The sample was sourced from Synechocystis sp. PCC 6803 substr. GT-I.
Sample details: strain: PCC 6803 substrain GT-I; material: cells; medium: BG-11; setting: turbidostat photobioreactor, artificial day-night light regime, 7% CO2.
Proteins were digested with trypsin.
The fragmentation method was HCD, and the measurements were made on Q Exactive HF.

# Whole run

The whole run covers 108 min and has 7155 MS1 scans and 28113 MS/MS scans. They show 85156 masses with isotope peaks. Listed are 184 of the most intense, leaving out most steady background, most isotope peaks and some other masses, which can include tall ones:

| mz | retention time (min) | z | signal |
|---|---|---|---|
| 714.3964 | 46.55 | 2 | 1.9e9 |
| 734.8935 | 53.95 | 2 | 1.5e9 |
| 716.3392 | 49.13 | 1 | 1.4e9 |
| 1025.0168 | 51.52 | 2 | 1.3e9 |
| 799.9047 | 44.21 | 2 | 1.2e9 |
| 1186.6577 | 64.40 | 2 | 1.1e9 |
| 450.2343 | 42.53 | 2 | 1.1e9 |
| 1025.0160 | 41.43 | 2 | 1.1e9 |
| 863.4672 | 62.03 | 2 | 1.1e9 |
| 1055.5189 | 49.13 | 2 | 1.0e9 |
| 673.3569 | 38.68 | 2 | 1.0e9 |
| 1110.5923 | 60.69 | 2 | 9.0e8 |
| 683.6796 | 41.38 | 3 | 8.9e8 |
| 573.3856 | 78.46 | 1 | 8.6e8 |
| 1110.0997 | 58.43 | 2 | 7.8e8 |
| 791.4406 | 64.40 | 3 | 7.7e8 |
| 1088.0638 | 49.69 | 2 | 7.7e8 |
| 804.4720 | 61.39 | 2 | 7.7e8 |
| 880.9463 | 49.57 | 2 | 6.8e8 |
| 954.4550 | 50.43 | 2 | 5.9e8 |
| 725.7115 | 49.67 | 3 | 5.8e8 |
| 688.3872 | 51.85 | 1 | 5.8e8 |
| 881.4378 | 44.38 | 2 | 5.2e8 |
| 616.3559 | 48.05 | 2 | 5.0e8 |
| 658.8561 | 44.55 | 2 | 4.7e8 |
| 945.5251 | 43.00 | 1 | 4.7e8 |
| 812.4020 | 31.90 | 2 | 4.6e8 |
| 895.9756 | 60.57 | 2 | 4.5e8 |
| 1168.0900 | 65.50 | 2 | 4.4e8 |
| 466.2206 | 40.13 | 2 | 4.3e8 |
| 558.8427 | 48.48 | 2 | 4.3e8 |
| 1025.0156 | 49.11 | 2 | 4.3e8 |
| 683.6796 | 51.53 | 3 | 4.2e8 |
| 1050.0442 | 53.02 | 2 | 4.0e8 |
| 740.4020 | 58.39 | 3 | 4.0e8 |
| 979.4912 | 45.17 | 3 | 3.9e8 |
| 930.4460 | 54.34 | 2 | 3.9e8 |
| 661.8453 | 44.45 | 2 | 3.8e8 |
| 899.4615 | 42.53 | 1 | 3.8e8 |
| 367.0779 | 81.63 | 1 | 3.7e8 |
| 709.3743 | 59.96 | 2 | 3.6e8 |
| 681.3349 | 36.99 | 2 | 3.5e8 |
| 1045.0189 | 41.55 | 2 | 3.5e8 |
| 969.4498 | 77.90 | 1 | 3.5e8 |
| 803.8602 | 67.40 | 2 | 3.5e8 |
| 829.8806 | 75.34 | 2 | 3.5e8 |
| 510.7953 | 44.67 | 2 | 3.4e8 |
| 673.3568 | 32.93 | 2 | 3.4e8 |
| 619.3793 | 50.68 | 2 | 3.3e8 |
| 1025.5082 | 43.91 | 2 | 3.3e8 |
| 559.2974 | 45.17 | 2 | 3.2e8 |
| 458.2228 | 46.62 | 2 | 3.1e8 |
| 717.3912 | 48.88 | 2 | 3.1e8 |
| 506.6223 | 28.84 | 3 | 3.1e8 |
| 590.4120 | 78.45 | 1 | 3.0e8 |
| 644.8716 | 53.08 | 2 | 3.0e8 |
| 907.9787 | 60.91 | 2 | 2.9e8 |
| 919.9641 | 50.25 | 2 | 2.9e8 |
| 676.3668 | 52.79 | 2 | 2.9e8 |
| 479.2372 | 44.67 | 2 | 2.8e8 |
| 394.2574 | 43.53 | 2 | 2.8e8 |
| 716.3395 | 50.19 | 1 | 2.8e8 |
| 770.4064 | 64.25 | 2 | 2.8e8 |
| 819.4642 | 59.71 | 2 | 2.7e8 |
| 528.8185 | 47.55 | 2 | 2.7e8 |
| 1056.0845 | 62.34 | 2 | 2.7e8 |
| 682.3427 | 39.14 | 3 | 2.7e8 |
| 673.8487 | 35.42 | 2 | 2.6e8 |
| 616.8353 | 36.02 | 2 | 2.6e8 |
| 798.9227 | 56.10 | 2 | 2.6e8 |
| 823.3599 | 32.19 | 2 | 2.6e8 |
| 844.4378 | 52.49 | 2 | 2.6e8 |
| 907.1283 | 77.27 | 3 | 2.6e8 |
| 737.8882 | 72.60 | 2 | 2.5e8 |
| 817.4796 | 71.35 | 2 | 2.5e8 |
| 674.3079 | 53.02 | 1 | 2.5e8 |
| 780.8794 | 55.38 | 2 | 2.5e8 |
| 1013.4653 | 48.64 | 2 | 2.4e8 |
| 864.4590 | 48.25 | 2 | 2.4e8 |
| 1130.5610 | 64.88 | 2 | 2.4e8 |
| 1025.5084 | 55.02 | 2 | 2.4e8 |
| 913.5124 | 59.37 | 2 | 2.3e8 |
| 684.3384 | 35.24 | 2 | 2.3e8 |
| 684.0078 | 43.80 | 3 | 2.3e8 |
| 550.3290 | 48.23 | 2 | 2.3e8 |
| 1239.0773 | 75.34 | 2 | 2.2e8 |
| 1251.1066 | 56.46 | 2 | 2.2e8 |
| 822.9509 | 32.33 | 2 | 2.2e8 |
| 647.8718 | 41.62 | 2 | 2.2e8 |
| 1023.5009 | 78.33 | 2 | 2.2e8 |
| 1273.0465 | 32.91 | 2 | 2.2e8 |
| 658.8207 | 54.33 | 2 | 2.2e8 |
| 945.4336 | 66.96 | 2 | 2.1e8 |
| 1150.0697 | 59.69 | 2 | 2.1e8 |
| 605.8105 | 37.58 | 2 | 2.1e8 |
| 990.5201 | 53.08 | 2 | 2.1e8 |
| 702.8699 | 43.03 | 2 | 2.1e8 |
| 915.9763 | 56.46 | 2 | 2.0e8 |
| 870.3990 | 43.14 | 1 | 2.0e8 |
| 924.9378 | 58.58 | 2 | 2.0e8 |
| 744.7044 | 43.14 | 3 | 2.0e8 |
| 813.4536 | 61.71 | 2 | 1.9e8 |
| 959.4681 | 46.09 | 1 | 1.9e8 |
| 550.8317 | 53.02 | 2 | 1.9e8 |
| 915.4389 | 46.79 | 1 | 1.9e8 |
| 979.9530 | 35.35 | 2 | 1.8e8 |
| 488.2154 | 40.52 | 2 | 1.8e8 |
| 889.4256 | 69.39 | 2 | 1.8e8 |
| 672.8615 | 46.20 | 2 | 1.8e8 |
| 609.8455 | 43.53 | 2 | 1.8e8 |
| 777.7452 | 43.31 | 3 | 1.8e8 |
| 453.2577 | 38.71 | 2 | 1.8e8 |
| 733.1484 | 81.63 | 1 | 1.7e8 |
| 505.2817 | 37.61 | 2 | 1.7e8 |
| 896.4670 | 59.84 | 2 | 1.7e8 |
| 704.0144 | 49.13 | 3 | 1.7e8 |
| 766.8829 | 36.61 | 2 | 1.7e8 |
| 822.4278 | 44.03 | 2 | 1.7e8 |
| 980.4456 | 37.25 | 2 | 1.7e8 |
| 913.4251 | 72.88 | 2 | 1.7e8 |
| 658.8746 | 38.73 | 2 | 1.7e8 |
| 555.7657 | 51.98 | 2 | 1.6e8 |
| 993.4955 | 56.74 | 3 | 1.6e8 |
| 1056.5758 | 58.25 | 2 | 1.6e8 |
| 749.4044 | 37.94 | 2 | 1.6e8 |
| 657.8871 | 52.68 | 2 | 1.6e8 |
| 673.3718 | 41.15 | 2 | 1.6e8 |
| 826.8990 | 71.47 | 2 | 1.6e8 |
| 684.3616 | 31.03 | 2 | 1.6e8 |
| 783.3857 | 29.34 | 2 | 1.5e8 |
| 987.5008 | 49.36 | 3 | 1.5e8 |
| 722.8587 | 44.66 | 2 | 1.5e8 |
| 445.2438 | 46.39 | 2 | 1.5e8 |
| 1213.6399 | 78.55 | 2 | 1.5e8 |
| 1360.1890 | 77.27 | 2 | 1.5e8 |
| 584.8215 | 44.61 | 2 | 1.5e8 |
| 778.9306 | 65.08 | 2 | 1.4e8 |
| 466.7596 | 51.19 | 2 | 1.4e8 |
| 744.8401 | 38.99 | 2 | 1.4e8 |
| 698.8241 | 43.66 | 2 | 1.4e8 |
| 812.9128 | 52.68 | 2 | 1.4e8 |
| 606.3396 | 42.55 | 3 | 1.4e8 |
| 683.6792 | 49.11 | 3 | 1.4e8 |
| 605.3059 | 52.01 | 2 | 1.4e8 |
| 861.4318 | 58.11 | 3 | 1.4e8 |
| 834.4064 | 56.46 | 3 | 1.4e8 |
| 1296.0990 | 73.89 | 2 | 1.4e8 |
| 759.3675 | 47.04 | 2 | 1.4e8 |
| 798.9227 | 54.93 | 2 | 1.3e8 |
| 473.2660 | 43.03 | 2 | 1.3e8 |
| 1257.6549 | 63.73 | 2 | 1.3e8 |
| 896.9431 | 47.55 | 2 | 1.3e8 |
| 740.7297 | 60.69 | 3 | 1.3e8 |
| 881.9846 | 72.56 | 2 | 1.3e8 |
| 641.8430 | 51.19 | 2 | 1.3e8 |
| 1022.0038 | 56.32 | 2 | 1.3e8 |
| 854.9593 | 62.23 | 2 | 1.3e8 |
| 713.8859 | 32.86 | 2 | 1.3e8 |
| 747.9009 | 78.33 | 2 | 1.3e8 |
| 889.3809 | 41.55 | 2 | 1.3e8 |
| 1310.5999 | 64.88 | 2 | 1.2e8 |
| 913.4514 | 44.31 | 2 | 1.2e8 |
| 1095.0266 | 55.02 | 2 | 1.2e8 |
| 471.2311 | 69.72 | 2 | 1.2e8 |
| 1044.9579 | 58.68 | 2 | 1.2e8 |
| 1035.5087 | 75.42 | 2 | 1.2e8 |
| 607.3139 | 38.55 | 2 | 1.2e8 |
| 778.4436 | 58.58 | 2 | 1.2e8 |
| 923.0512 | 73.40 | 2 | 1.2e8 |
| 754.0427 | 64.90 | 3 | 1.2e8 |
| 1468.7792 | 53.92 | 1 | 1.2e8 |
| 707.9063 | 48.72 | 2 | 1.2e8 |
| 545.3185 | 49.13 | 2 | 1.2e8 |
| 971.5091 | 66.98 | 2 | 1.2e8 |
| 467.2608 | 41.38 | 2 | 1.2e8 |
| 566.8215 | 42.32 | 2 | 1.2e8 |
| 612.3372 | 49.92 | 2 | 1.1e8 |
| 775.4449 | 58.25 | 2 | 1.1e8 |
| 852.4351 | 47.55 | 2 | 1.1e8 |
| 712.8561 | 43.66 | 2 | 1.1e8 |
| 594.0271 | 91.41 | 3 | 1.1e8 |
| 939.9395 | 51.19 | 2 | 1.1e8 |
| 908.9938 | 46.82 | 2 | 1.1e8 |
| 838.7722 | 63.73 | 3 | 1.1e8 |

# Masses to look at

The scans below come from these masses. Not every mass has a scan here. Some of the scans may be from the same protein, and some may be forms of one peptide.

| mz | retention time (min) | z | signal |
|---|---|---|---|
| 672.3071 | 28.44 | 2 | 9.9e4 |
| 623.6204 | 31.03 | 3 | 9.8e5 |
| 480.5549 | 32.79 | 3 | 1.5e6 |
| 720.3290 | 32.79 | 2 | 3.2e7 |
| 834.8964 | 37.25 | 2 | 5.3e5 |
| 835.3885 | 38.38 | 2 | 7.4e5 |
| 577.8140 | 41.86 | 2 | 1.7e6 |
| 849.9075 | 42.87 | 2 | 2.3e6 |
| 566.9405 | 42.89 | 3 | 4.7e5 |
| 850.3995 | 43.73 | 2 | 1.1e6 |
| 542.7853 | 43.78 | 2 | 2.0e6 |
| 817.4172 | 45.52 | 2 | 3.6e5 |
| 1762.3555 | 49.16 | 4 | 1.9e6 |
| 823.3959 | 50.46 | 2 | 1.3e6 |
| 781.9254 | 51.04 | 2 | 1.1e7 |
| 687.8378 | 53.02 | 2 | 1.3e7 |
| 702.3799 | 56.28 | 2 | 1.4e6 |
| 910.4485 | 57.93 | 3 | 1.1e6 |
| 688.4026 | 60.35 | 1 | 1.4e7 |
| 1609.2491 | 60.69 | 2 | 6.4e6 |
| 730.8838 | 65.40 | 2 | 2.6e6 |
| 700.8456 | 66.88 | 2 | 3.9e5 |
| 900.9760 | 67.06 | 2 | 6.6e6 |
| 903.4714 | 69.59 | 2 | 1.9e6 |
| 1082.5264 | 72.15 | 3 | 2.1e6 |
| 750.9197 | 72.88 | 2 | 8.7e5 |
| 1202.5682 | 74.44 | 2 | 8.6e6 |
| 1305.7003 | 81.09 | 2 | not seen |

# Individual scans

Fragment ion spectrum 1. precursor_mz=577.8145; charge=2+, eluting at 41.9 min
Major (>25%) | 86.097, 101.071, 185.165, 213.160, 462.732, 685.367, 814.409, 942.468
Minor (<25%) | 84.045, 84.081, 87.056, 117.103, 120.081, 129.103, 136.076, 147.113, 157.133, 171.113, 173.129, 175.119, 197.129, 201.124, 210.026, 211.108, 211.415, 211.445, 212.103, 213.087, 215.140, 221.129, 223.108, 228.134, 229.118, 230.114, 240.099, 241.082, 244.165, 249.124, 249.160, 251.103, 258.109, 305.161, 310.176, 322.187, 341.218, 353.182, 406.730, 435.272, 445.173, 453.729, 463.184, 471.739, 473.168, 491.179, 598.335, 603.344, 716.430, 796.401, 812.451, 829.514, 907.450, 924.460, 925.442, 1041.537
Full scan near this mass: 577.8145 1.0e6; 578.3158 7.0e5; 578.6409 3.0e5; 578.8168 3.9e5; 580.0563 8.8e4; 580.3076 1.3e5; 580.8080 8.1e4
First choice: LVQESYLFR
Conf.: high
What each peak is: imm. L/I 86.097 | a2 185.165 | y7 942.468 | y7-H2O++ 462.732 | y6 814.409 | y5 685.367 | imm. Q 101.071 | b2 213.160 | imm. Y 136.076 | y7-NH3 925.442 | y3 435.272 | y2 322.187 | y1 175.119 | imm. E-H2O 84.045 | y4 598.335 | imm. F 120.081 | internal VQ 228.134 | b3 341.218 | internal QE 258.109 | y7-H2O 924.460 | y8 1041.537 | internal QE-CO 230.114 | y6-H2O 796.401 | internal QE-H2O 240.099 | y2-NH3 305.161 | internal SY-CO 223.108 | internal SY 251.103 | y7++ 471.739

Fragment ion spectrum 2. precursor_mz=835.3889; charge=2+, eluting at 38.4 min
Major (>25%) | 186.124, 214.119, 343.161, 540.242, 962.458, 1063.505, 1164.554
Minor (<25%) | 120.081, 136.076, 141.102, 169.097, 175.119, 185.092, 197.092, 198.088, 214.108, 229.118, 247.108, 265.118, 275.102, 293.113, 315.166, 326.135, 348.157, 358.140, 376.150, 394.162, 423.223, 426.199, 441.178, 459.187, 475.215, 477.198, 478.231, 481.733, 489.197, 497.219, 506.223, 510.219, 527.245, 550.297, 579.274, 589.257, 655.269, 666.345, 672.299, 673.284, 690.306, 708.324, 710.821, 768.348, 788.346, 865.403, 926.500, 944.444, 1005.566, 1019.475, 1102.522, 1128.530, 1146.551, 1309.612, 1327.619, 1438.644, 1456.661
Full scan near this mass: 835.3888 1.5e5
First choice: NVEYTTPPLN[Deamidated]SYDR
Conf.: high
What each peak is: y8 962.458 | b2 214.119 | y4 540.242 | a2 186.124 | b3 343.161 | y10 1164.554 | y9 1063.505 | y11 1327.619 | y8++ 481.733 | y12 1456.661 | y8-H2O 944.444 | y5 655.269 | y1 175.119 | y7 865.403 | b4 506.223 | b6-H2O 690.306 | imm. Y 136.076 | internal EYT-H2O 376.150 | b7-NH3 788.346 | b3-NH3 326.135 | internal YT 265.118 | internal EY 293.113 | b5-H2O 589.257 | a4 478.231 | b6 708.324 | a3 315.166 | internal EYT 394.162 | internal EY-H2O 275.102 | internal VE 229.118 | b2-NH3 197.092 | y6 768.348 | internal PPLN[Deamidated] 423.223 | b4-NH3 489.197 | y12-H2O 1438.644 | y11-H2O 1309.612 | y10-H2O 1146.551 | internal YT-H2O 247.108

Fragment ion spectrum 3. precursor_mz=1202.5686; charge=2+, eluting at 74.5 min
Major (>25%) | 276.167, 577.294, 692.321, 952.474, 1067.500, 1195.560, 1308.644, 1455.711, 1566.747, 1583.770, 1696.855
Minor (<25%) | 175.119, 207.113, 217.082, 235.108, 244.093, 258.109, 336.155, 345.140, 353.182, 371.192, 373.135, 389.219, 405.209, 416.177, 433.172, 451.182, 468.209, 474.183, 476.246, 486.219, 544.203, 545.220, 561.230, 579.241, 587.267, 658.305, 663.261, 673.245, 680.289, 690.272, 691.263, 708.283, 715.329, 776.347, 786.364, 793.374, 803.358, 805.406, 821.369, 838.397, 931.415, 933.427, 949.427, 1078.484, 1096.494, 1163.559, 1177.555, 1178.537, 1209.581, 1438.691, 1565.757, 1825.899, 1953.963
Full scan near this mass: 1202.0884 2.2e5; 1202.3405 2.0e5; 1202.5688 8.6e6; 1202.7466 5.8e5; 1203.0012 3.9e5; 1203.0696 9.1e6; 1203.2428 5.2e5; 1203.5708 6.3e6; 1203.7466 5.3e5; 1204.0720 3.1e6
First choice: YATDQELQFLQDFLDTAETR
Conf.: high
What each peak is: y12 1455.711 | y11 1308.644 | y10 1195.560 | y13 1583.770 | y9 1067.500 | y5 577.294 | y14 1696.855 | y8 952.474 | y6 692.321 | y2 276.167 | y13-NH3 1566.747 | y7 805.406 | y15 1825.899 | b6 708.283 | y10-NH3 1178.537 | y4 476.246 | b7 821.369 | y3 405.209 | b2 235.108 | b8 949.427 | b9 1096.494 | b6-H2O 690.272 | internal DQE 373.135 | b5 579.241 | y1 175.119 | internal TDQE 474.183 | internal TDQ 345.140 | b4 451.182 | internal QEL 371.192 | y13-H2O 1565.757 | a2 207.113 | internal QE 258.109 | b7-H2O 803.358 | y10-H2O 1177.555 | internal DQ 244.093 | internal DQEL 486.219 | b3 336.155 | b6-NH3 691.263 | b8-H2O 931.415 | b9-H2O 1078.484 | b5-H2O 561.230 | y12-NH3 1438.691 | b10 1209.581 | internal ATDQ 416.177 | internal QEL-H2O 353.182 | a6 680.289 | internal LQF 389.219 | internal TD 217.082 | b4-H2O 433.172 | a7 793.374 | y16 1953.963

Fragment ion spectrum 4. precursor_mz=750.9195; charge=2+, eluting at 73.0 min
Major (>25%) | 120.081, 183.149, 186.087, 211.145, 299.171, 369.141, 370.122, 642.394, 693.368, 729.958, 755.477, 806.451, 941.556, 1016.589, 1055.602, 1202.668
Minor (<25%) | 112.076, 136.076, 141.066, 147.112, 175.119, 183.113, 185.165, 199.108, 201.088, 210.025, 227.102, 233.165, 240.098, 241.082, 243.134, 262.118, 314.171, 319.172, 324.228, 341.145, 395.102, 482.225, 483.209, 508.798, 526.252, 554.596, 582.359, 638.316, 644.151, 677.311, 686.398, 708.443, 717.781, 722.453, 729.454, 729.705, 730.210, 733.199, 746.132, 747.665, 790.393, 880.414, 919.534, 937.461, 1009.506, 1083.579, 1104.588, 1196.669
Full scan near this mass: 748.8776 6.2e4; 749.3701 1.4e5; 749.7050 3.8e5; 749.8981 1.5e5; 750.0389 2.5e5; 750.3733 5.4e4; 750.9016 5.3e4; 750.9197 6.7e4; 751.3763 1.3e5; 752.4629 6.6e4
First choice: ANLFNWLPLLSGR
Conf.: high
What each peak is: y6 642.394 | b2 186.087 | y9 1055.602 | y7 755.477 | imm. F 120.081 | y10 1202.668 | b3 299.171 | y8 941.556 | y1 175.119 | y3 319.172 | internal LPL 324.228

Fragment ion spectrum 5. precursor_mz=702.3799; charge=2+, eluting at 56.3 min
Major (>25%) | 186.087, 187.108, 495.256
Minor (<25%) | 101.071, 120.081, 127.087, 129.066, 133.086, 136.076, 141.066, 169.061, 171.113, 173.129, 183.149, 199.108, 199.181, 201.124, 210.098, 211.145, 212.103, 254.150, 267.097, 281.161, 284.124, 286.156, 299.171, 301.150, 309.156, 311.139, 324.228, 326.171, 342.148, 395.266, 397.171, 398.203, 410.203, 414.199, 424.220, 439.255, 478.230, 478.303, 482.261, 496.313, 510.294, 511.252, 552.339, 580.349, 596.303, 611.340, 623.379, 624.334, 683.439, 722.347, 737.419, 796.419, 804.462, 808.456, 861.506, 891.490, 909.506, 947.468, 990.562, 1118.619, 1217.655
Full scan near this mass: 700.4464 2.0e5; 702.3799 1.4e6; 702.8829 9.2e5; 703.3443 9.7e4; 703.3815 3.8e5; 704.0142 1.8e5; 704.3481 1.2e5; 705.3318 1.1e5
First choice: GQLDPLLATPPNPA
Conf.: high
What each peak is: y5 495.256 | y2 187.108 | b2 186.087 | internal PPN 309.156 | b9 909.506 | b7 737.419 | b8 808.456 | y6 596.303 | internal PL 211.145 | b2-NH3 169.061 | internal TPPN 410.203 | y4 398.203 | internal PLL 324.228 | internal PN 212.103 | b3 299.171 | b6 624.334 | b4 414.199 | internal PLLA 395.266 | b9-H2O 891.490 | internal LDP 326.171 | internal PL-CO 183.149 | internal TP 199.108 | b4-NH3 397.171 | internal TP-CO 171.113 | internal PLLAT 496.313 | internal LDPL 439.255 | b3-H2O 281.161 | y10 990.562 | b12 1217.655 | y3 301.150 | imm. Q 101.071 | y5-NH3 478.230 | y3-NH3 284.124 | b5 511.252

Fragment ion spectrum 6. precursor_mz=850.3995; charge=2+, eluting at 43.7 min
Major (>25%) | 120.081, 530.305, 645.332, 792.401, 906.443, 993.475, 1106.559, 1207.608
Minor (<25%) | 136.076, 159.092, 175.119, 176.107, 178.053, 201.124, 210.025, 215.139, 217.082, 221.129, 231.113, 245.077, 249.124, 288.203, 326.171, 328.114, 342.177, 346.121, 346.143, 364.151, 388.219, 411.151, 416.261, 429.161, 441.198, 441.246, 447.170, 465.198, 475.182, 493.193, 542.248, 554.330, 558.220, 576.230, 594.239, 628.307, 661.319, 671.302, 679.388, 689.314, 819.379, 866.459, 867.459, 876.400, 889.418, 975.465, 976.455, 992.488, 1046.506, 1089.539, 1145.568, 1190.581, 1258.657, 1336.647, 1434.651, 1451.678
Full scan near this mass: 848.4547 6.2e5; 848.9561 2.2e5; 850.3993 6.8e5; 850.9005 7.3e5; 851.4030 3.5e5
First choice: FTDETLSNFN[Deamidated]NQLR
Conf.: fairly high
What each peak is: y8 993.475 | y4 530.305 | y5 645.332 | y9 1106.559 | imm. F 120.081 | y7 906.443 | y6 792.401 | y10 1207.608 | a2 221.129 | y12 1451.678 | y1 175.119 | b2 249.124 | b3 364.151 | internal DE 245.077 | b5-H2O 576.230 | y11 1336.647 | b4 493.193 | internal TD 217.082 | b2-H2O 231.113 | y2 288.203 | y8-NH3 976.455 | b6-H2O 689.314 | b3-H2O 346.143 | y3 416.261 | a4 465.198 | b5 594.239 | y10-NH3 1190.581 | internal TDET 447.170 | y9-NH3 1089.539 | y8-H2O 975.465 | b4-H2O 475.182 | y12-NH3 1434.651 | y7-NH3 889.418 | y5-NH3 628.307 | internal LS 201.124 | internal TL 215.139

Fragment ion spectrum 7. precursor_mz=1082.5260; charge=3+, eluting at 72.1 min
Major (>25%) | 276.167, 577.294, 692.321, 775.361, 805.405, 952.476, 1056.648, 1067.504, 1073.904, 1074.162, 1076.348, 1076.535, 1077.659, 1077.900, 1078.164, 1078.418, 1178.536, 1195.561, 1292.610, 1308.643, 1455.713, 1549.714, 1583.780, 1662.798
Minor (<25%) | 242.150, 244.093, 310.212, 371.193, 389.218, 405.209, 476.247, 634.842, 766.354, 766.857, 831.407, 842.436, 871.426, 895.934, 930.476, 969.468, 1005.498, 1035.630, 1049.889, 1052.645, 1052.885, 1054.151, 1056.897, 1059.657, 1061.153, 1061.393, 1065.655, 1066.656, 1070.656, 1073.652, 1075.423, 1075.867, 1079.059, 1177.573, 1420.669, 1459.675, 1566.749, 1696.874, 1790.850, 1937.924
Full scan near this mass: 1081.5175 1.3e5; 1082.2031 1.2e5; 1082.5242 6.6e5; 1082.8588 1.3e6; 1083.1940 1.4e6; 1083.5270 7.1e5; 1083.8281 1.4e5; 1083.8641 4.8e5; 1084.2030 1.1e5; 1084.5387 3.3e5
Compared with scan 3, the neutral mass is about 841.43 Da heavier. Recurring here: scan 3's y6, y7, y8, y9, y10, y11, y12 and y13. Moved by the same mass: scan 3's b2 to 1076.535 (b10 here), b4 to 1292.610 (b12 here), b5 to 1420.669 (b13 here), b6 to 1549.714 (b14 here), b7 to 1662.798 (b15 here).
First choice: LTIDADGRYATDQELQFLQDFLDTAETR
Conf.: high
What each peak is: y10 1195.561 | y9 1067.504 | y11 1308.643 | y12 1455.713 | y6 692.321 | y8 952.476 | y5 577.294 | y7 805.405 | b12 1292.610 | y10-NH3 1178.536 | b14++ 775.361 | b14 1549.714 | b15 1662.798 | b10 1076.535 | y13 1583.780 | y2 276.167 | b16 1790.850 | y27++ 1566.749 | b17++ 969.468 | internal LQ 242.150 | b16++ 895.934 | y3 405.209 | y4 476.247 | b13 1420.669 | b3-H2O 310.212 | internal DQ 244.093 | b14-H2O++ isotope 766.857 | internal LQF 389.218 | b17 1937.924 | b14-H2O++ 766.354 | internal QEL 371.193 | b8 842.436 | y25++ 1459.675 | b9 1005.498

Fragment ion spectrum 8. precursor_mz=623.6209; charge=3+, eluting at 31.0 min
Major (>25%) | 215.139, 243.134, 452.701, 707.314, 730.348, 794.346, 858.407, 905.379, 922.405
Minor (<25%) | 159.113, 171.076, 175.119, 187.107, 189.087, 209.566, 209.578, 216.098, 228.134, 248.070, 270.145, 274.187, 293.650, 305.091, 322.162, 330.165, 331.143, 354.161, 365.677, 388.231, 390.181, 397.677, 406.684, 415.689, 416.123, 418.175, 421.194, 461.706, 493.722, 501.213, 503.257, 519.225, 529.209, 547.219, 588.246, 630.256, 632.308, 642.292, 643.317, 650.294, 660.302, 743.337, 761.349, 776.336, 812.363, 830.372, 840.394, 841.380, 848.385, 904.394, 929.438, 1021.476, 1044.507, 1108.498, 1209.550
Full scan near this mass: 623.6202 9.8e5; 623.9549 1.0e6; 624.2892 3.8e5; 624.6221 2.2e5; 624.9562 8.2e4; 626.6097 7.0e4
First choice: LESC[Carbamidomethyl]GLTSVQSGM[Oxidation]DNVR
Conf.: high
What each peak is: y7 794.346 | y7-CH4SO 730.348 | y8 922.405 | y6 707.314 | a2 215.139 | b2 243.134 | y8-CH4SO 858.407 | y8-H2O++ 452.701 | y8-NH3 905.379 | y6-CH4SO 643.317 | b8-H2O 830.372 | y4 503.257 | y1 175.119 | y3 388.231 | internal SC[Carbamidomethyl]G 305.091 | internal SV-CO 159.113 | b5 547.219 | y8-H2O 904.394 | y5 650.294 | internal VQ 228.134 | b6 660.302 | b7-H2O 743.337 | b8 848.385 | y7++ 397.677 | a5 519.225 | internal SC[Carbamidomethyl] 248.070 | b5-H2O 529.209 | internal TS-H2O 171.076 | a6 632.308 | b6-H2O 642.292 | y10 1108.498 | y7-H2O 776.336 | internal SC[Carbamidomethyl]GL 418.175 | internal SV 187.107 | internal C[Carbamidomethyl]GL 331.143 | b9-H2O 929.438 | y8++ 461.706 | b7 761.349 | y2 274.187 | internal QS 216.098 | internal TS 189.087 | y6-CH4SO++ 322.162 | y7-CH4SO++ 365.677 | y10-CH4SO 1044.507 | b3 330.165 | y6++ 354.161 | y11 1209.550 | y9 1021.476

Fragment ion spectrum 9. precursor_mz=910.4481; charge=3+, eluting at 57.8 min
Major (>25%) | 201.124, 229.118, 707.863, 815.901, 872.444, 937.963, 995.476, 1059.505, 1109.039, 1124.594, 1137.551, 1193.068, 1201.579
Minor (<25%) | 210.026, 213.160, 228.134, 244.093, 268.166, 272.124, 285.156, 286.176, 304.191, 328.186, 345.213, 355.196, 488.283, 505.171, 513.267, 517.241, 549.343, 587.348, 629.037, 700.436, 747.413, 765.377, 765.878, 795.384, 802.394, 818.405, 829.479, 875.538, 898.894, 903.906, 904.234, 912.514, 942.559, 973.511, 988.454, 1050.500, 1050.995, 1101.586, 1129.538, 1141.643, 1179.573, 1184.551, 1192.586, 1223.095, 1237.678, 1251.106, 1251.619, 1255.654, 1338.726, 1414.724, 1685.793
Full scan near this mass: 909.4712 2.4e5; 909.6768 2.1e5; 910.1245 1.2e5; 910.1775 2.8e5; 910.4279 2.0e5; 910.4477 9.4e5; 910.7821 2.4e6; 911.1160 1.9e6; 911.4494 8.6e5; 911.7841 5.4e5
First choice: DLVQGVQDMITN[Deamidated]GGRGNPEFTNLPR
Conf.: high
What each peak is: y21++ 1137.551 | y19++ 1059.505 | b2 229.118 | a2 201.124 | y13++ 707.863 | y22++ 1201.579 | y18++ 995.476 | y22-NH3++ 1193.068 | y17++ 937.963 | y15++ 815.901 | y20++ 1109.039 | y16++ 872.444 | b3 328.186 | y19-NH3++ 1050.995 | internal VQ 228.134 | y8 973.511 | internal VQG 285.156 | y14++ isotope 765.878 | b5 513.267 | y23++ 1251.106 | y14++ 765.377 | y6 747.413 | internal QD 244.093 | y19-H2O++ 1050.500 | y13 1414.724 | internal LV 213.160

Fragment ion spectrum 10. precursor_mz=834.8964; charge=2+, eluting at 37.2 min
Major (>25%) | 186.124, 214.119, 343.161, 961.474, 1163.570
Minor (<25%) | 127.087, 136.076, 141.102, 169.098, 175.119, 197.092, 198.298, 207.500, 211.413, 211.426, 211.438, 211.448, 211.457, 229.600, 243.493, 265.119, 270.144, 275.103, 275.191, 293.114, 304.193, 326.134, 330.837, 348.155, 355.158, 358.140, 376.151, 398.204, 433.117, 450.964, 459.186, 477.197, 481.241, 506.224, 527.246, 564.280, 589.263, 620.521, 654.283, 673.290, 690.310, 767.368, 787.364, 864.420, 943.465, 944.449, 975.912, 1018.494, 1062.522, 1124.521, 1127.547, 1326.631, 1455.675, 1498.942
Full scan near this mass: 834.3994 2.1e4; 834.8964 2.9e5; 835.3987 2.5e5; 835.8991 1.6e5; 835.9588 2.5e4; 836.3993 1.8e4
Relative to scan 2, this peptide measures about 0.99 Da lighter. The peaks in common include scan 2's b2, b3, b4 and y1. Shifted by that mass, divided by the ion's charge: that scan's y5 to 654.283, y6 to 767.368, y7 to 864.420, y8 to 961.474, y8++ to 481.241.
First choice: NVEYTTPPLNSYDR
Conf.: high
What each peak is: y8 961.474 | b2 214.119 | a2 186.124 | b3 343.161 | y10 1163.570 | y9 1062.522 | y11 1326.631 | y8++ 481.241 | y12 1455.675 | y8-NH3 944.449 | y7 864.420 | b6-H2O 690.310 | b3-NH3 326.134 | b7-H2O 787.364 | internal EY 293.114 | b4 506.224 | y1 175.119 | y8-H2O 943.465 | imm. Y 136.076 | y5 654.283 | b5-H2O 589.263 | internal EY-H2O 275.103 | y6 767.368 | b2-NH3 197.092 | internal YT 265.119

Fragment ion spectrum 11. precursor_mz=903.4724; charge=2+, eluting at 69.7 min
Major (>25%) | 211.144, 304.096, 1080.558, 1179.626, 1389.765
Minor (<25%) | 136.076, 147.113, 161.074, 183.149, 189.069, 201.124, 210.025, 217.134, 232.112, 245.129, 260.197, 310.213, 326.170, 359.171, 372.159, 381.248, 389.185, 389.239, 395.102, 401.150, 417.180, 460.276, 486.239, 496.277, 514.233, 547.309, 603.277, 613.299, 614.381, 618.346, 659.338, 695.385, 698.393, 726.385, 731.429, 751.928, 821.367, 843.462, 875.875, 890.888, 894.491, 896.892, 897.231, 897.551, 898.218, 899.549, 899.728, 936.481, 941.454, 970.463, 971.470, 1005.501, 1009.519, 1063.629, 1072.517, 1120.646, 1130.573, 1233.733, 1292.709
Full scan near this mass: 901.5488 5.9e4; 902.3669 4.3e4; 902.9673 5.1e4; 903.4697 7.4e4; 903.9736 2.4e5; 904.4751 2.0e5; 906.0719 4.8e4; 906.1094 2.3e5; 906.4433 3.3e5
First choice: GMDLPLVADYLASAELK
Conf.: high
What each peak is: b3 304.096 | y13 1389.765 | y10 1080.558 | y11 1179.626 | internal LP 211.144 | y9 1009.519 | y13++ 695.385 | b2 189.069 | internal LP-CO 183.149 | y6 618.346 | y8 894.491 | internal PLV 310.213 | y5 547.309 | a2 161.074 | y7 731.429 | a4 389.185 | y12 1292.709 | internal PLVAD 496.277 | b4 417.180 | y1 147.113 | b5 514.233 | imm. Y 136.076 | y2 260.197 | y3 389.239 | b7 726.385 | y14++ 751.928 | a7 698.393 | y4 460.276 | internal PLVA 381.248 | a5 486.239 | internal PLVADY 659.338 | internal DLP 326.170

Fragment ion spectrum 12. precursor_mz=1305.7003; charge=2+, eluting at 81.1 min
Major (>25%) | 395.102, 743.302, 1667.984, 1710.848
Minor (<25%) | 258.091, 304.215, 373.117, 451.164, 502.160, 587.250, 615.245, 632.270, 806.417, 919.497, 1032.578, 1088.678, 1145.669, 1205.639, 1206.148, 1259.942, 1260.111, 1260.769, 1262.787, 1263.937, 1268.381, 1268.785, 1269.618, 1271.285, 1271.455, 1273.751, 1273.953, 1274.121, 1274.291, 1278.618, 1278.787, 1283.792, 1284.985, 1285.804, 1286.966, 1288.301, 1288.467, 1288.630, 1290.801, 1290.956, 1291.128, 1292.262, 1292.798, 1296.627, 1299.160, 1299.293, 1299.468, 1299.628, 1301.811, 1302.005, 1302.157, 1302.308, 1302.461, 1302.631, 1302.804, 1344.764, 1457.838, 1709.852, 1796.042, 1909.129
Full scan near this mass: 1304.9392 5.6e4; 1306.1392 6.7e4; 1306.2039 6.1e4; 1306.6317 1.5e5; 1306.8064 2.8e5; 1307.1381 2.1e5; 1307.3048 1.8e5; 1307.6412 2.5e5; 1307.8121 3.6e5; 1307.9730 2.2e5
First choice: SIPC[Carbamidomethyl]DELQPLLAQILIEQFGAVR
Conf.: high
What each peak is: y15 1667.984 | internal PC[Carbamidomethyl]DELQ 743.302 | y12 1344.764 | internal PC[Carbamidomethyl]DE 502.160 | y16 1796.042 | internal PC[Carbamidomethyl]DEL 615.245 | y7 806.417 | internal PC[Carbamidomethyl]D 373.117 | y21++ isotope 1206.148 | y9 1032.578 | y13 1457.838 | y8 919.497 | y10 1145.669 | y21++ 1205.639 | y17 1909.129

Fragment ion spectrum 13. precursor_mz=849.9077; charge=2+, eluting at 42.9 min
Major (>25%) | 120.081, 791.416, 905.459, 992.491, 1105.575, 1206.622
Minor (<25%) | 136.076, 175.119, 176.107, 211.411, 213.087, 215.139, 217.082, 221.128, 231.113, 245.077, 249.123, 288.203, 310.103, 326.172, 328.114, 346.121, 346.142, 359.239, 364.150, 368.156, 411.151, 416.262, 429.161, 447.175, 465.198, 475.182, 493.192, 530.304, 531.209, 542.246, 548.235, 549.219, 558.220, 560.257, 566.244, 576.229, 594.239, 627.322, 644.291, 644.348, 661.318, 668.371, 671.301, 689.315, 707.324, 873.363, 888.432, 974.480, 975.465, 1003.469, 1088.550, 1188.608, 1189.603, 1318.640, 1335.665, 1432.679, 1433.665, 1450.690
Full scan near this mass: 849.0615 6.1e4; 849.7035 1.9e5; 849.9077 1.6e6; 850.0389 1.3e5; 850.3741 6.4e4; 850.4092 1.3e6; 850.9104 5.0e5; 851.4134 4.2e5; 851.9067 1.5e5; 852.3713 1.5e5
Compared with scan 6, the neutral mass is about 0.98 Da lighter. The peaks in common include that scan's b2, b3, b4, b5, y1, y2, y3 and y4. Moved by the same mass: that scan's y5 to 644.348, y6 to 791.416, y7 to 905.459, y8 to 992.491, y9 to 1105.575.
First choice: FTDETLSNFNNQLR
Conf.: high
What each peak is: y8 992.491 | y9 1105.575 | y7 905.459 | y10 1206.622 | y6 791.416 | imm. F 120.081 | y5 644.348 | a2 221.128 | y12 1450.690 | y1 175.119 | b2 249.123 | b3 364.150 | internal DE 245.077 | y11 1335.665 | y4 530.304 | y8-NH3 975.465 | y2 288.203 | b5-H2O 576.229 | y3 416.262 | b4 493.192 | b3-H2O 346.142 | b2-H2O 231.113 | internal TD 217.082 | b5 594.239 | b6-H2O 689.315 | a4 465.198 | y9-NH3 1088.550 | y10-NH3 1189.603 | y7-NH3 888.432 | y12-NH3 1433.665 | b4-H2O 475.182 | internal TDET 447.175 | y11-NH3 1318.640 | internal TL 215.139 | y12-H2O 1432.679 | y8-H2O 974.480 | b6 707.324 | y5-NH3 627.322 | y10-H2O 1188.608 | a5 566.244

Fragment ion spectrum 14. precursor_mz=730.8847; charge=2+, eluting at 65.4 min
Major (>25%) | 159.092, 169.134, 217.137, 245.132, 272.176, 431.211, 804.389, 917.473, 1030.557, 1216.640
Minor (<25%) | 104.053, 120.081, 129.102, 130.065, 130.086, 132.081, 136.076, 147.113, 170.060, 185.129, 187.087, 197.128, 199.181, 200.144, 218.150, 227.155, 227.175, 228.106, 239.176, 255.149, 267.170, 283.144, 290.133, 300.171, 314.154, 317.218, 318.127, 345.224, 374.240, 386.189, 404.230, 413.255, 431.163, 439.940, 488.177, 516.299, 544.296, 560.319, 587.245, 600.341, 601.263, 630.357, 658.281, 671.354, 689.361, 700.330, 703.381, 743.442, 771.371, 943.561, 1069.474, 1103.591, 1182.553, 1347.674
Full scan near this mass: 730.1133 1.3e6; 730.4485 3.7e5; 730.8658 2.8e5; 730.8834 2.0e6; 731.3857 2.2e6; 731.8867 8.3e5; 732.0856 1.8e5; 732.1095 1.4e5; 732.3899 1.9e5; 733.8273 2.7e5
First choice: LMWLIDEWGVAK
Conf.: high
What each peak is: imm. W 159.092 | y8 917.473 | a2 217.137 | y9 1030.557 | y7 804.389 | b3 431.211 | y10 1216.640 | internal WL-CO 272.176 | b2 245.132 | y4 374.240 | internal WL 300.171 | y6 689.361 | y5 560.319 | y2 218.150 | b4 544.296 | internal MW 318.127 | y1 147.113 | internal DEWG 488.177 | internal MW-CO 290.133 | y1-H2O 129.102 | y3 317.218 | internal WLI 413.255 | internal LI-CO 199.181 | internal LI 227.175 | a4 516.299 | imm. M 104.053 | y6-H2O 671.354 | y1-NH3 130.086 | y11 1347.674

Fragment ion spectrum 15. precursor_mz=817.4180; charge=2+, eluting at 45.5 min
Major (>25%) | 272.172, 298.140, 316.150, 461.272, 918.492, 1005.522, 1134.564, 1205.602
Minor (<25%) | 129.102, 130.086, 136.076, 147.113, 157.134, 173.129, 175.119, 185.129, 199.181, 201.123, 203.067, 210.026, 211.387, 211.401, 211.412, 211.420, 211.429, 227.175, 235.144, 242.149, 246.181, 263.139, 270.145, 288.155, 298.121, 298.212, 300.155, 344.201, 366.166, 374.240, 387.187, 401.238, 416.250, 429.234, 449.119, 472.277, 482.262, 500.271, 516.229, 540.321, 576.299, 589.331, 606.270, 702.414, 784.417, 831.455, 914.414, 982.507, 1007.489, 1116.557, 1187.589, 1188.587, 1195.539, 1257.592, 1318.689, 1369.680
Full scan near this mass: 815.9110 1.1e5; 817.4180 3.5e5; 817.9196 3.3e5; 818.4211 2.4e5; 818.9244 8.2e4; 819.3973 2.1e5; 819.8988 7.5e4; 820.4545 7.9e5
First choice: DSLLAESSELQSQVK
Conf.: high
What each peak is: y11 1205.602 | b3-H2O 298.140 | b3 316.150 | y10 1134.564 | y9 1005.522 | y4 461.272 | y8 918.492 | y12 1318.689 | b4 429.234 | y6 702.414 | y7 831.455 | y5 589.331 | b2 203.067 | y2 246.181 | b5 500.271 | y10-H2O 1116.557 | internal LA 185.129 | internal LL 227.175 | y1 147.113 | y3 374.240 | internal LQ 242.149 | y11-H2O isotope 1188.587 | y1-H2O 129.102 | b5-H2O 482.262 | internal SL 201.123 | a5 472.277 | y11-H2O 1187.589 | a3 288.155 | internal LL-CO 199.181 | internal LA-CO 157.134 | y1-NH3 130.086 | a4 401.238 | internal LLA 298.212 | b9-H2O 914.414 | internal SL-CO 173.129

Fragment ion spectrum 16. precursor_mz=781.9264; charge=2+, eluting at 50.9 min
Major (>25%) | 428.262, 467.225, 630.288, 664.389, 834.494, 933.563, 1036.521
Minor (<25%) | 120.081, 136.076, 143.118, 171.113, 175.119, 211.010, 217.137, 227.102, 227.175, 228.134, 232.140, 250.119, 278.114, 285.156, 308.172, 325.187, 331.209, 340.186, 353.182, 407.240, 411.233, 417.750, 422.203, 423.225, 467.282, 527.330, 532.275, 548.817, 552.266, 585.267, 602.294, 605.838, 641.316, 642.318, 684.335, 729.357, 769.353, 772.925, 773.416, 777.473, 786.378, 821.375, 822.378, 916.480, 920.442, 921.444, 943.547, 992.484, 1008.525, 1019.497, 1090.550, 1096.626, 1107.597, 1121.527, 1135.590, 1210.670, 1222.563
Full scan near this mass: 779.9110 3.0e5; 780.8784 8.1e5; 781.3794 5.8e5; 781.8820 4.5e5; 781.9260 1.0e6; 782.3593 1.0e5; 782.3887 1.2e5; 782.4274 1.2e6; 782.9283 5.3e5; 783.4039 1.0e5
First choice: [Gln->pyro-Glu]-QAGLNYVGLHVPVGR
Conf.: high
What each peak is: y4 428.262 | y8 834.494 | b6 630.288 | b5 467.225 | y9 933.563 | y6 664.389 | b10 1036.521 | y5 527.330 | a4 325.187 | b4 353.182 | y10 1096.626 | b11 1135.590 | b8 786.378 | p-NH3++ 773.416 | y7 777.473 | internal GLN 285.156 | y11 1210.670 | y2 232.140 | b7 729.357 | y1 175.119 | y11++ 605.838 | y9++ 467.282 | y10++ 548.817 | a10 1008.525 | y8++ 417.750 | imm. Y 136.076 | a6 602.294 | a11 1107.597 | internal VGLH 407.240 | internal NY-CO 250.119 | b8-NH3 769.353 | internal GL-CO 143.118 | p-H2O++ 772.925 | internal LN 228.134 | y4-NH3 411.233 | b10-NH3 1019.497 | y3 331.209 | internal NY 278.114 | internal GLH 308.172 | internal GL 171.113

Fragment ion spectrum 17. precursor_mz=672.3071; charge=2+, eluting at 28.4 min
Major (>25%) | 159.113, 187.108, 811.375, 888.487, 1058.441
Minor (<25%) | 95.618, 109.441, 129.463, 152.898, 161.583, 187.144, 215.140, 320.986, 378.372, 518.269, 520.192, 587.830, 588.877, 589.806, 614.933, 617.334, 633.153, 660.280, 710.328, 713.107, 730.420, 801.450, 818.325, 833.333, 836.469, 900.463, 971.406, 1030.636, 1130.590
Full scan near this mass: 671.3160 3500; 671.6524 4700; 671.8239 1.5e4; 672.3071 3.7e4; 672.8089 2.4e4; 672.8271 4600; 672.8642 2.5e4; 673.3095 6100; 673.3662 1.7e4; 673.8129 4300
First choice: SVVSC[Carbamidomethyl]TGAQFC[Carbamidomethyl]K
Conf.: fairly high
What each peak is: b2 187.108 | a2 159.113 | y9 1058.441 | y7 811.375 | y6 710.328 | y8 971.406
Probably mixed in: ITGNASAIVSNAAR (2+), giving b2 215.140 | y5 518.269 | y6 617.334 | y7 730.420 | y9 888.487 | y12 1130.590

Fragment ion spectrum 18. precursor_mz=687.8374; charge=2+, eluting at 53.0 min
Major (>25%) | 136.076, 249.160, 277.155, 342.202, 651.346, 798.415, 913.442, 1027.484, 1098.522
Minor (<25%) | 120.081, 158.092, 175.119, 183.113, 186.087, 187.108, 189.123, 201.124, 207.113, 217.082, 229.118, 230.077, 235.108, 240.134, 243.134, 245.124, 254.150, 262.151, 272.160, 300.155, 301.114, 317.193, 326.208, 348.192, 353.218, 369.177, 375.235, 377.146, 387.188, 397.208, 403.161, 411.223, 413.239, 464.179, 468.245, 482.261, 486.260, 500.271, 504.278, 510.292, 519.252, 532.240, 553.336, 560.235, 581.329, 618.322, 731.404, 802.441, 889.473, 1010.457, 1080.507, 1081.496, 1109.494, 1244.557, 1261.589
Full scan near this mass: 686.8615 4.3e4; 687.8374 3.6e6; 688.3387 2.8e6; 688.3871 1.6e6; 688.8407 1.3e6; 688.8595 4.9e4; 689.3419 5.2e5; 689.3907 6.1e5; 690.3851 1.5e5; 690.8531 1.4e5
First choice: LYANDFFELSR
Conf.: high
What each peak is: y9 1098.522 | a2 249.160 | imm. Y 136.076 | y8 1027.484 | b2 277.155 | y6 798.415 | y5 651.346 | y7 913.442 | y4 504.278 | y3 375.235 | y10 1261.589 | y2 262.151 | y9-NH3 1081.496 | internal YA-CO 207.113 | y1 175.119 | internal YA 235.108 | b3 348.192 | internal AND 301.114 | internal LS 201.124 | y8-NH3 1010.457 | internal AN 186.087 | internal EL 243.134 | b5-NH3 560.235 | internal YAND 464.179 | y9-H2O 1080.507 | internal NDF 377.146 | imm. F 120.081 | internal ND 230.077 | internal LS-H2O 183.113 | y1-NH3 158.092 | y2-NH3 245.124 | y10-NH3 1244.557

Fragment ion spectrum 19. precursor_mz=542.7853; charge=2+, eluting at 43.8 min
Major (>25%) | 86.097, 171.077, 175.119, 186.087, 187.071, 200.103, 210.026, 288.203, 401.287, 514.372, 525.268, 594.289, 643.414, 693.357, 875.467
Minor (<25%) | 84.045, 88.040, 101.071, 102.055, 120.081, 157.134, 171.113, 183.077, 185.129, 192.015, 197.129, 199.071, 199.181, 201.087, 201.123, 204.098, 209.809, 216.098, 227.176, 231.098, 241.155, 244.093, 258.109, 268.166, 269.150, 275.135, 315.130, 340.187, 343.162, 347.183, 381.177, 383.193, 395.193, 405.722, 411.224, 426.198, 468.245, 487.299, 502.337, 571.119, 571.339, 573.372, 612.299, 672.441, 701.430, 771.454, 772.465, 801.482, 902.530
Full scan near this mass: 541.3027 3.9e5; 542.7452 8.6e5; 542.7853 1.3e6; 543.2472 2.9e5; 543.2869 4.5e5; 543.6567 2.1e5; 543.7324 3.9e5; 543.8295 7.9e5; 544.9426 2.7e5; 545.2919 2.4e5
First choice: [Delta:H(2)C(2)]-IEAAGGSVVAQG
Conf.: fairly high
What each peak is: imm. L/I 86.097 | b7-H2O 594.289 | b8-H2O 693.357 | internal AAG 200.103 | b6 525.268 | y2-H2O 186.087 | y2-NH3 187.071 | b4 411.224 | y2 204.098 | imm. Q 101.071 | b3 340.187 | b2 269.150 | b7 612.299 | imm. E-H2O 84.045 | y3-NH3 258.109 | b5 468.245 | y3 275.135 | imm. E 102.055 | a2 241.155

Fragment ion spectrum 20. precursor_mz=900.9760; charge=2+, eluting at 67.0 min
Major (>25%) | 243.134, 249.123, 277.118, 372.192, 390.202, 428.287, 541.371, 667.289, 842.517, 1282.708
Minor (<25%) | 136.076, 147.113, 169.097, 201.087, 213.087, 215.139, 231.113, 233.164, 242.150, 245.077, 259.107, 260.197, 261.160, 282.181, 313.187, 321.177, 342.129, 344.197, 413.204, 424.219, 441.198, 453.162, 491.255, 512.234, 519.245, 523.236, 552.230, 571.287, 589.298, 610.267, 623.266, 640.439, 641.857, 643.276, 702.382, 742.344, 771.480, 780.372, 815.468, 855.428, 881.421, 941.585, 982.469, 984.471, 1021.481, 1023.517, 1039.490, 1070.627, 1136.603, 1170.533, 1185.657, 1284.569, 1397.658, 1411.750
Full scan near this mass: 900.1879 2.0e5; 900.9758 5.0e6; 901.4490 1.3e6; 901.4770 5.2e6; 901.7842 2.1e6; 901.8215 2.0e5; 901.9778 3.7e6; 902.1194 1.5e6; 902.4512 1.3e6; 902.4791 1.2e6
First choice: EFLEPDEVAMVLPALK
Conf.: high
What each peak is: y12 1282.708 | b2 277.118 | y4 428.287 | a2 249.123 | y8 842.517 | internal LE 243.134 | b3 390.202 | y5 541.371 | b3-H2O 372.192 | internal EPD 342.129 | internal PDEV 441.198 | y7 771.480 | internal PDEVAM 643.276 | y12++ 641.857 | b2-H2O 259.107 | y13 1411.750 | y6 640.439 | y9 941.585 | internal PDEVA 512.234 | b4 519.245 | y10 1070.627 | internal PD 213.087 | y11 1185.657 | internal FL 261.160 | internal LE-CO 215.139 | internal LPA 282.181 | y2 260.197 | y1 147.113 | internal FL-CO 233.164 | internal DE 245.077 | internal PA 169.097
Probably mixed in: EALQFLLAQQYLNMGTTIGSSDSSK (3+), giving b2 201.087 | y3 321.177 | y5 523.236 | b5 589.298 | y6 610.267 | y7 667.289 | b6 702.382 | y8 780.372 | b7 815.468 | y9 881.421 | y10 982.469 | y11 1039.490 | y12 1170.533 | y13 1284.569 | y14 1397.658

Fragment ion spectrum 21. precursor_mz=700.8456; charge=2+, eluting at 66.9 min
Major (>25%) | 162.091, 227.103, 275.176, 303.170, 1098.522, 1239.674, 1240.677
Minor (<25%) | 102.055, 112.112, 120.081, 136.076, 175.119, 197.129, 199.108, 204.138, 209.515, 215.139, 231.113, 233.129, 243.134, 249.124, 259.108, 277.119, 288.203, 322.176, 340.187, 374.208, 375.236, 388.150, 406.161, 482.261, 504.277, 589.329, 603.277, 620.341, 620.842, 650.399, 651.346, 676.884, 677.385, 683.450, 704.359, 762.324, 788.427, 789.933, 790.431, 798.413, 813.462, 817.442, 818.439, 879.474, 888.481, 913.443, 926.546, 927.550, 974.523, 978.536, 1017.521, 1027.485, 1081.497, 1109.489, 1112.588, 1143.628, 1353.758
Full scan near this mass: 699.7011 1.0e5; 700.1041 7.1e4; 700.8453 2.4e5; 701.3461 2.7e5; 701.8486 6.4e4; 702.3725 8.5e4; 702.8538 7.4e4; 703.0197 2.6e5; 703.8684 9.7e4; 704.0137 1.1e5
Relative to scan 18, this peptide measures about 26.02 Da heavier. Shared peaks include that scan's y1, y3, y4, y5, y6, y7, y8 and y9. Shifted by that mass: that scan's b2 to 303.170, b3 to 374.208.
First choice: [Delta:H(2)C(2)]-LYANDFFELSR
Conf.: medium
What each peak is: a2 275.176 | y9 1098.522 | b2 303.170 | y8 1027.485 | y6 798.413 | imm. E 102.055 | imm. F 120.081 | y7 913.443 | y5 651.346 | y1 175.119 | imm. Y 136.076 | y9-NH3 1081.497 | b3 374.208 | a1 112.112 | y3 375.236 | b5 603.277 | y4 504.277

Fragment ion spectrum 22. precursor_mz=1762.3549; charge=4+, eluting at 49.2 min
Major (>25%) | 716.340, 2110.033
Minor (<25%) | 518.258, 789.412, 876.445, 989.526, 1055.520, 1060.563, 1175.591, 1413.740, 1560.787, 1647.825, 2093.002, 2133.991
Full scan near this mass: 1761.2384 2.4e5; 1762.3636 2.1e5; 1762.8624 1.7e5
First choice: unidentified

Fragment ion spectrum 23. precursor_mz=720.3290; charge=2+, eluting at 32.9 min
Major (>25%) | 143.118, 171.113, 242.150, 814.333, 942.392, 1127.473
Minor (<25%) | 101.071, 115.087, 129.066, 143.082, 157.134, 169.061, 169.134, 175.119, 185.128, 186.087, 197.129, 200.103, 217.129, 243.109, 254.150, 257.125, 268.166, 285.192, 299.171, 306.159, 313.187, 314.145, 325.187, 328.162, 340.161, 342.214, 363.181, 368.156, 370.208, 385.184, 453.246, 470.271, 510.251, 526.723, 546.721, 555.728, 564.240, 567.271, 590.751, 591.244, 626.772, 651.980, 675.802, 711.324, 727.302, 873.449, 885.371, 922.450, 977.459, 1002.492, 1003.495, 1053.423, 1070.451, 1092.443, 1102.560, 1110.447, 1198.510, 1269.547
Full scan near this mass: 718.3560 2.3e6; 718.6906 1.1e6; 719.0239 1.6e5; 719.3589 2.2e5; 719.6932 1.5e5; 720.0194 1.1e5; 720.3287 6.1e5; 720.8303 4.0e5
First choice: GIAAGQGASC[Carbamidomethyl]GFGMR
Conf.: high
What each peak is: y9 942.392 | y11 1127.473 | b3 242.150 | b2 171.113 | y7 814.333 | a2 143.118 | y12 1198.510 | y8 885.371 | y10 1070.451 | y6 727.302 | y3 363.181 | y5 567.271 | y13 1269.547 | y1 175.119 | internal AGQ 257.125 | imm. Q 101.071 | b4 313.187 | internal IA-CO 157.134 | internal AA 143.082 | internal GQ 186.087 | a4 285.192 | y11-NH3 1110.447 | y11-NH3++ 555.728 | a5 342.214 | y10-NH3 1053.423 | y10-H2O++ 526.723 | internal AG 129.066 | internal AAGQ 328.162 | internal AAG 200.103 | internal AA-CO 115.087 | b5 370.208 | y12-NH3++ 591.244 | internal GQG 243.109 | p-H2O++ 711.324 | y11++ 564.240 | internal AGQG 314.145 | y12-H2O++ 590.751 | internal IA 185.128 | y4 510.251 | y2 306.159

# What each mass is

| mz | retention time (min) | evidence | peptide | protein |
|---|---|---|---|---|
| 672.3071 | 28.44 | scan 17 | SVVSC[Carbamidomethyl]TGAQFC[Carbamidomethyl]K | nirA |
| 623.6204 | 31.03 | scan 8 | LESC[Carbamidomethyl]GLTSVQSGM[Oxidation]DNVR | nirA |
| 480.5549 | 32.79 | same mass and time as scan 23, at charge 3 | GIAAGQGASC[Carbamidomethyl]GFGMR | rplO |
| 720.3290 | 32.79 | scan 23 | GIAAGQGASC[Carbamidomethyl]GFGMR | rplO |
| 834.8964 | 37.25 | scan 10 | NVEYTTPPLNSYDR | Slr0990 protein (P74515) |
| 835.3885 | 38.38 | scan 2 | NVEYTTPPLN[Deamidated]SYDR | Slr0990 protein (P74515) |
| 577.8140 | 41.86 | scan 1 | LVQESYLFR | Sll1367 protein (P74544) |
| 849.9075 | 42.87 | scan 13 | FTDETLSNFNNQLR | flpA |
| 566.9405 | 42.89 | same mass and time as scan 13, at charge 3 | FTDETLSNFNNQLR | flpA |
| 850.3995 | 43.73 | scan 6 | FTDETLSNFN[Deamidated]NQLR | flpA |
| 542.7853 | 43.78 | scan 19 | [Delta:H(2)C(2)]-IEAAGGSVVAQG | rplO |
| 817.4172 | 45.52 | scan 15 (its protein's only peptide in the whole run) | DSLLAESSELQSQVK | Sll1424 protein (P73944) (rests on one peptide) |
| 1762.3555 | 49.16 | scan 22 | unknown | - |
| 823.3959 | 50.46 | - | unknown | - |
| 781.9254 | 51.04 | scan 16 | [Gln->pyro-Glu]-QAGLNYVGLHVPVGR | nirA |
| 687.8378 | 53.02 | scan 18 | LYANDFFELSR | nirA |
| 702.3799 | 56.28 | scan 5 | GQLDPLLATPPNPA | slr1562 |
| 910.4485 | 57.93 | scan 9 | DLVQGVQDMITN[Deamidated]GGRGNPEFTNLPR | nirA |
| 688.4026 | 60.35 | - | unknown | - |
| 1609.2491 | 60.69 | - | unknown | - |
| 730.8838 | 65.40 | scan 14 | LMWLIDEWGVAK | nirA |
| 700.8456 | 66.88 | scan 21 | [Delta:H(2)C(2)]-LYANDFFELSR (uncertain) | nirA, if the peptide is right |
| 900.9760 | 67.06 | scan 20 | EFLEPDEVAMVLPALK | Slr0149 protein (P74448) |
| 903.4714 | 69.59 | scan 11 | GMDLPLVADYLASAELK | Sll1367 protein (P74544) |
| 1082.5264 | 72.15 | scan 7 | LTIDADGRYATDQELQFLQDFLDTAETR | Slr0149 protein (P74448) |
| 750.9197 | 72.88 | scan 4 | ANLFNWLPLLSGR | slr1562 |
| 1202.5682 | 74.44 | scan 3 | YATDQELQFLQDFLDTAETR | Slr0149 protein (P74448) |
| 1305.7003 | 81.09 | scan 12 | SIPC[Carbamidomethyl]DELQPLLAQILIEQFGAVR | nirA |

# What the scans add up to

- Scans 1 and 11: 2 peptides of Sll1367 protein (sll1367, P74544). These scans cover residues 16-41 of its 261 residues.
- Scans 3, 7 and 20: 3 peptides of Slr0149 protein (slr0149, P74448). These scans cover residues 8-35 and 133-148 of its 156 residues.
- Scans 4 and 5: 2 peptides of Probable glutaredoxin slr1562 (slr1562, P74593). These scans cover residues 2-14 and 96-109 of its 109 residues.
- Scans 8, 9, 12, 14, 16, 17 and 18: 7 peptides of Ferredoxin--nitrite reductase (nirA, Q55366). These scans cover residues 113-129, 149-173, 261-272, 309-334, 384-395 and 479-501 of its 502 residues. Scan 21 may belong here too.
- Scans 19 and 23: 2 peptides of Large ribosomal subunit protein uL15 (rplO, P73303). These scans cover residues 22-36 and 136-147 of its 147 residues.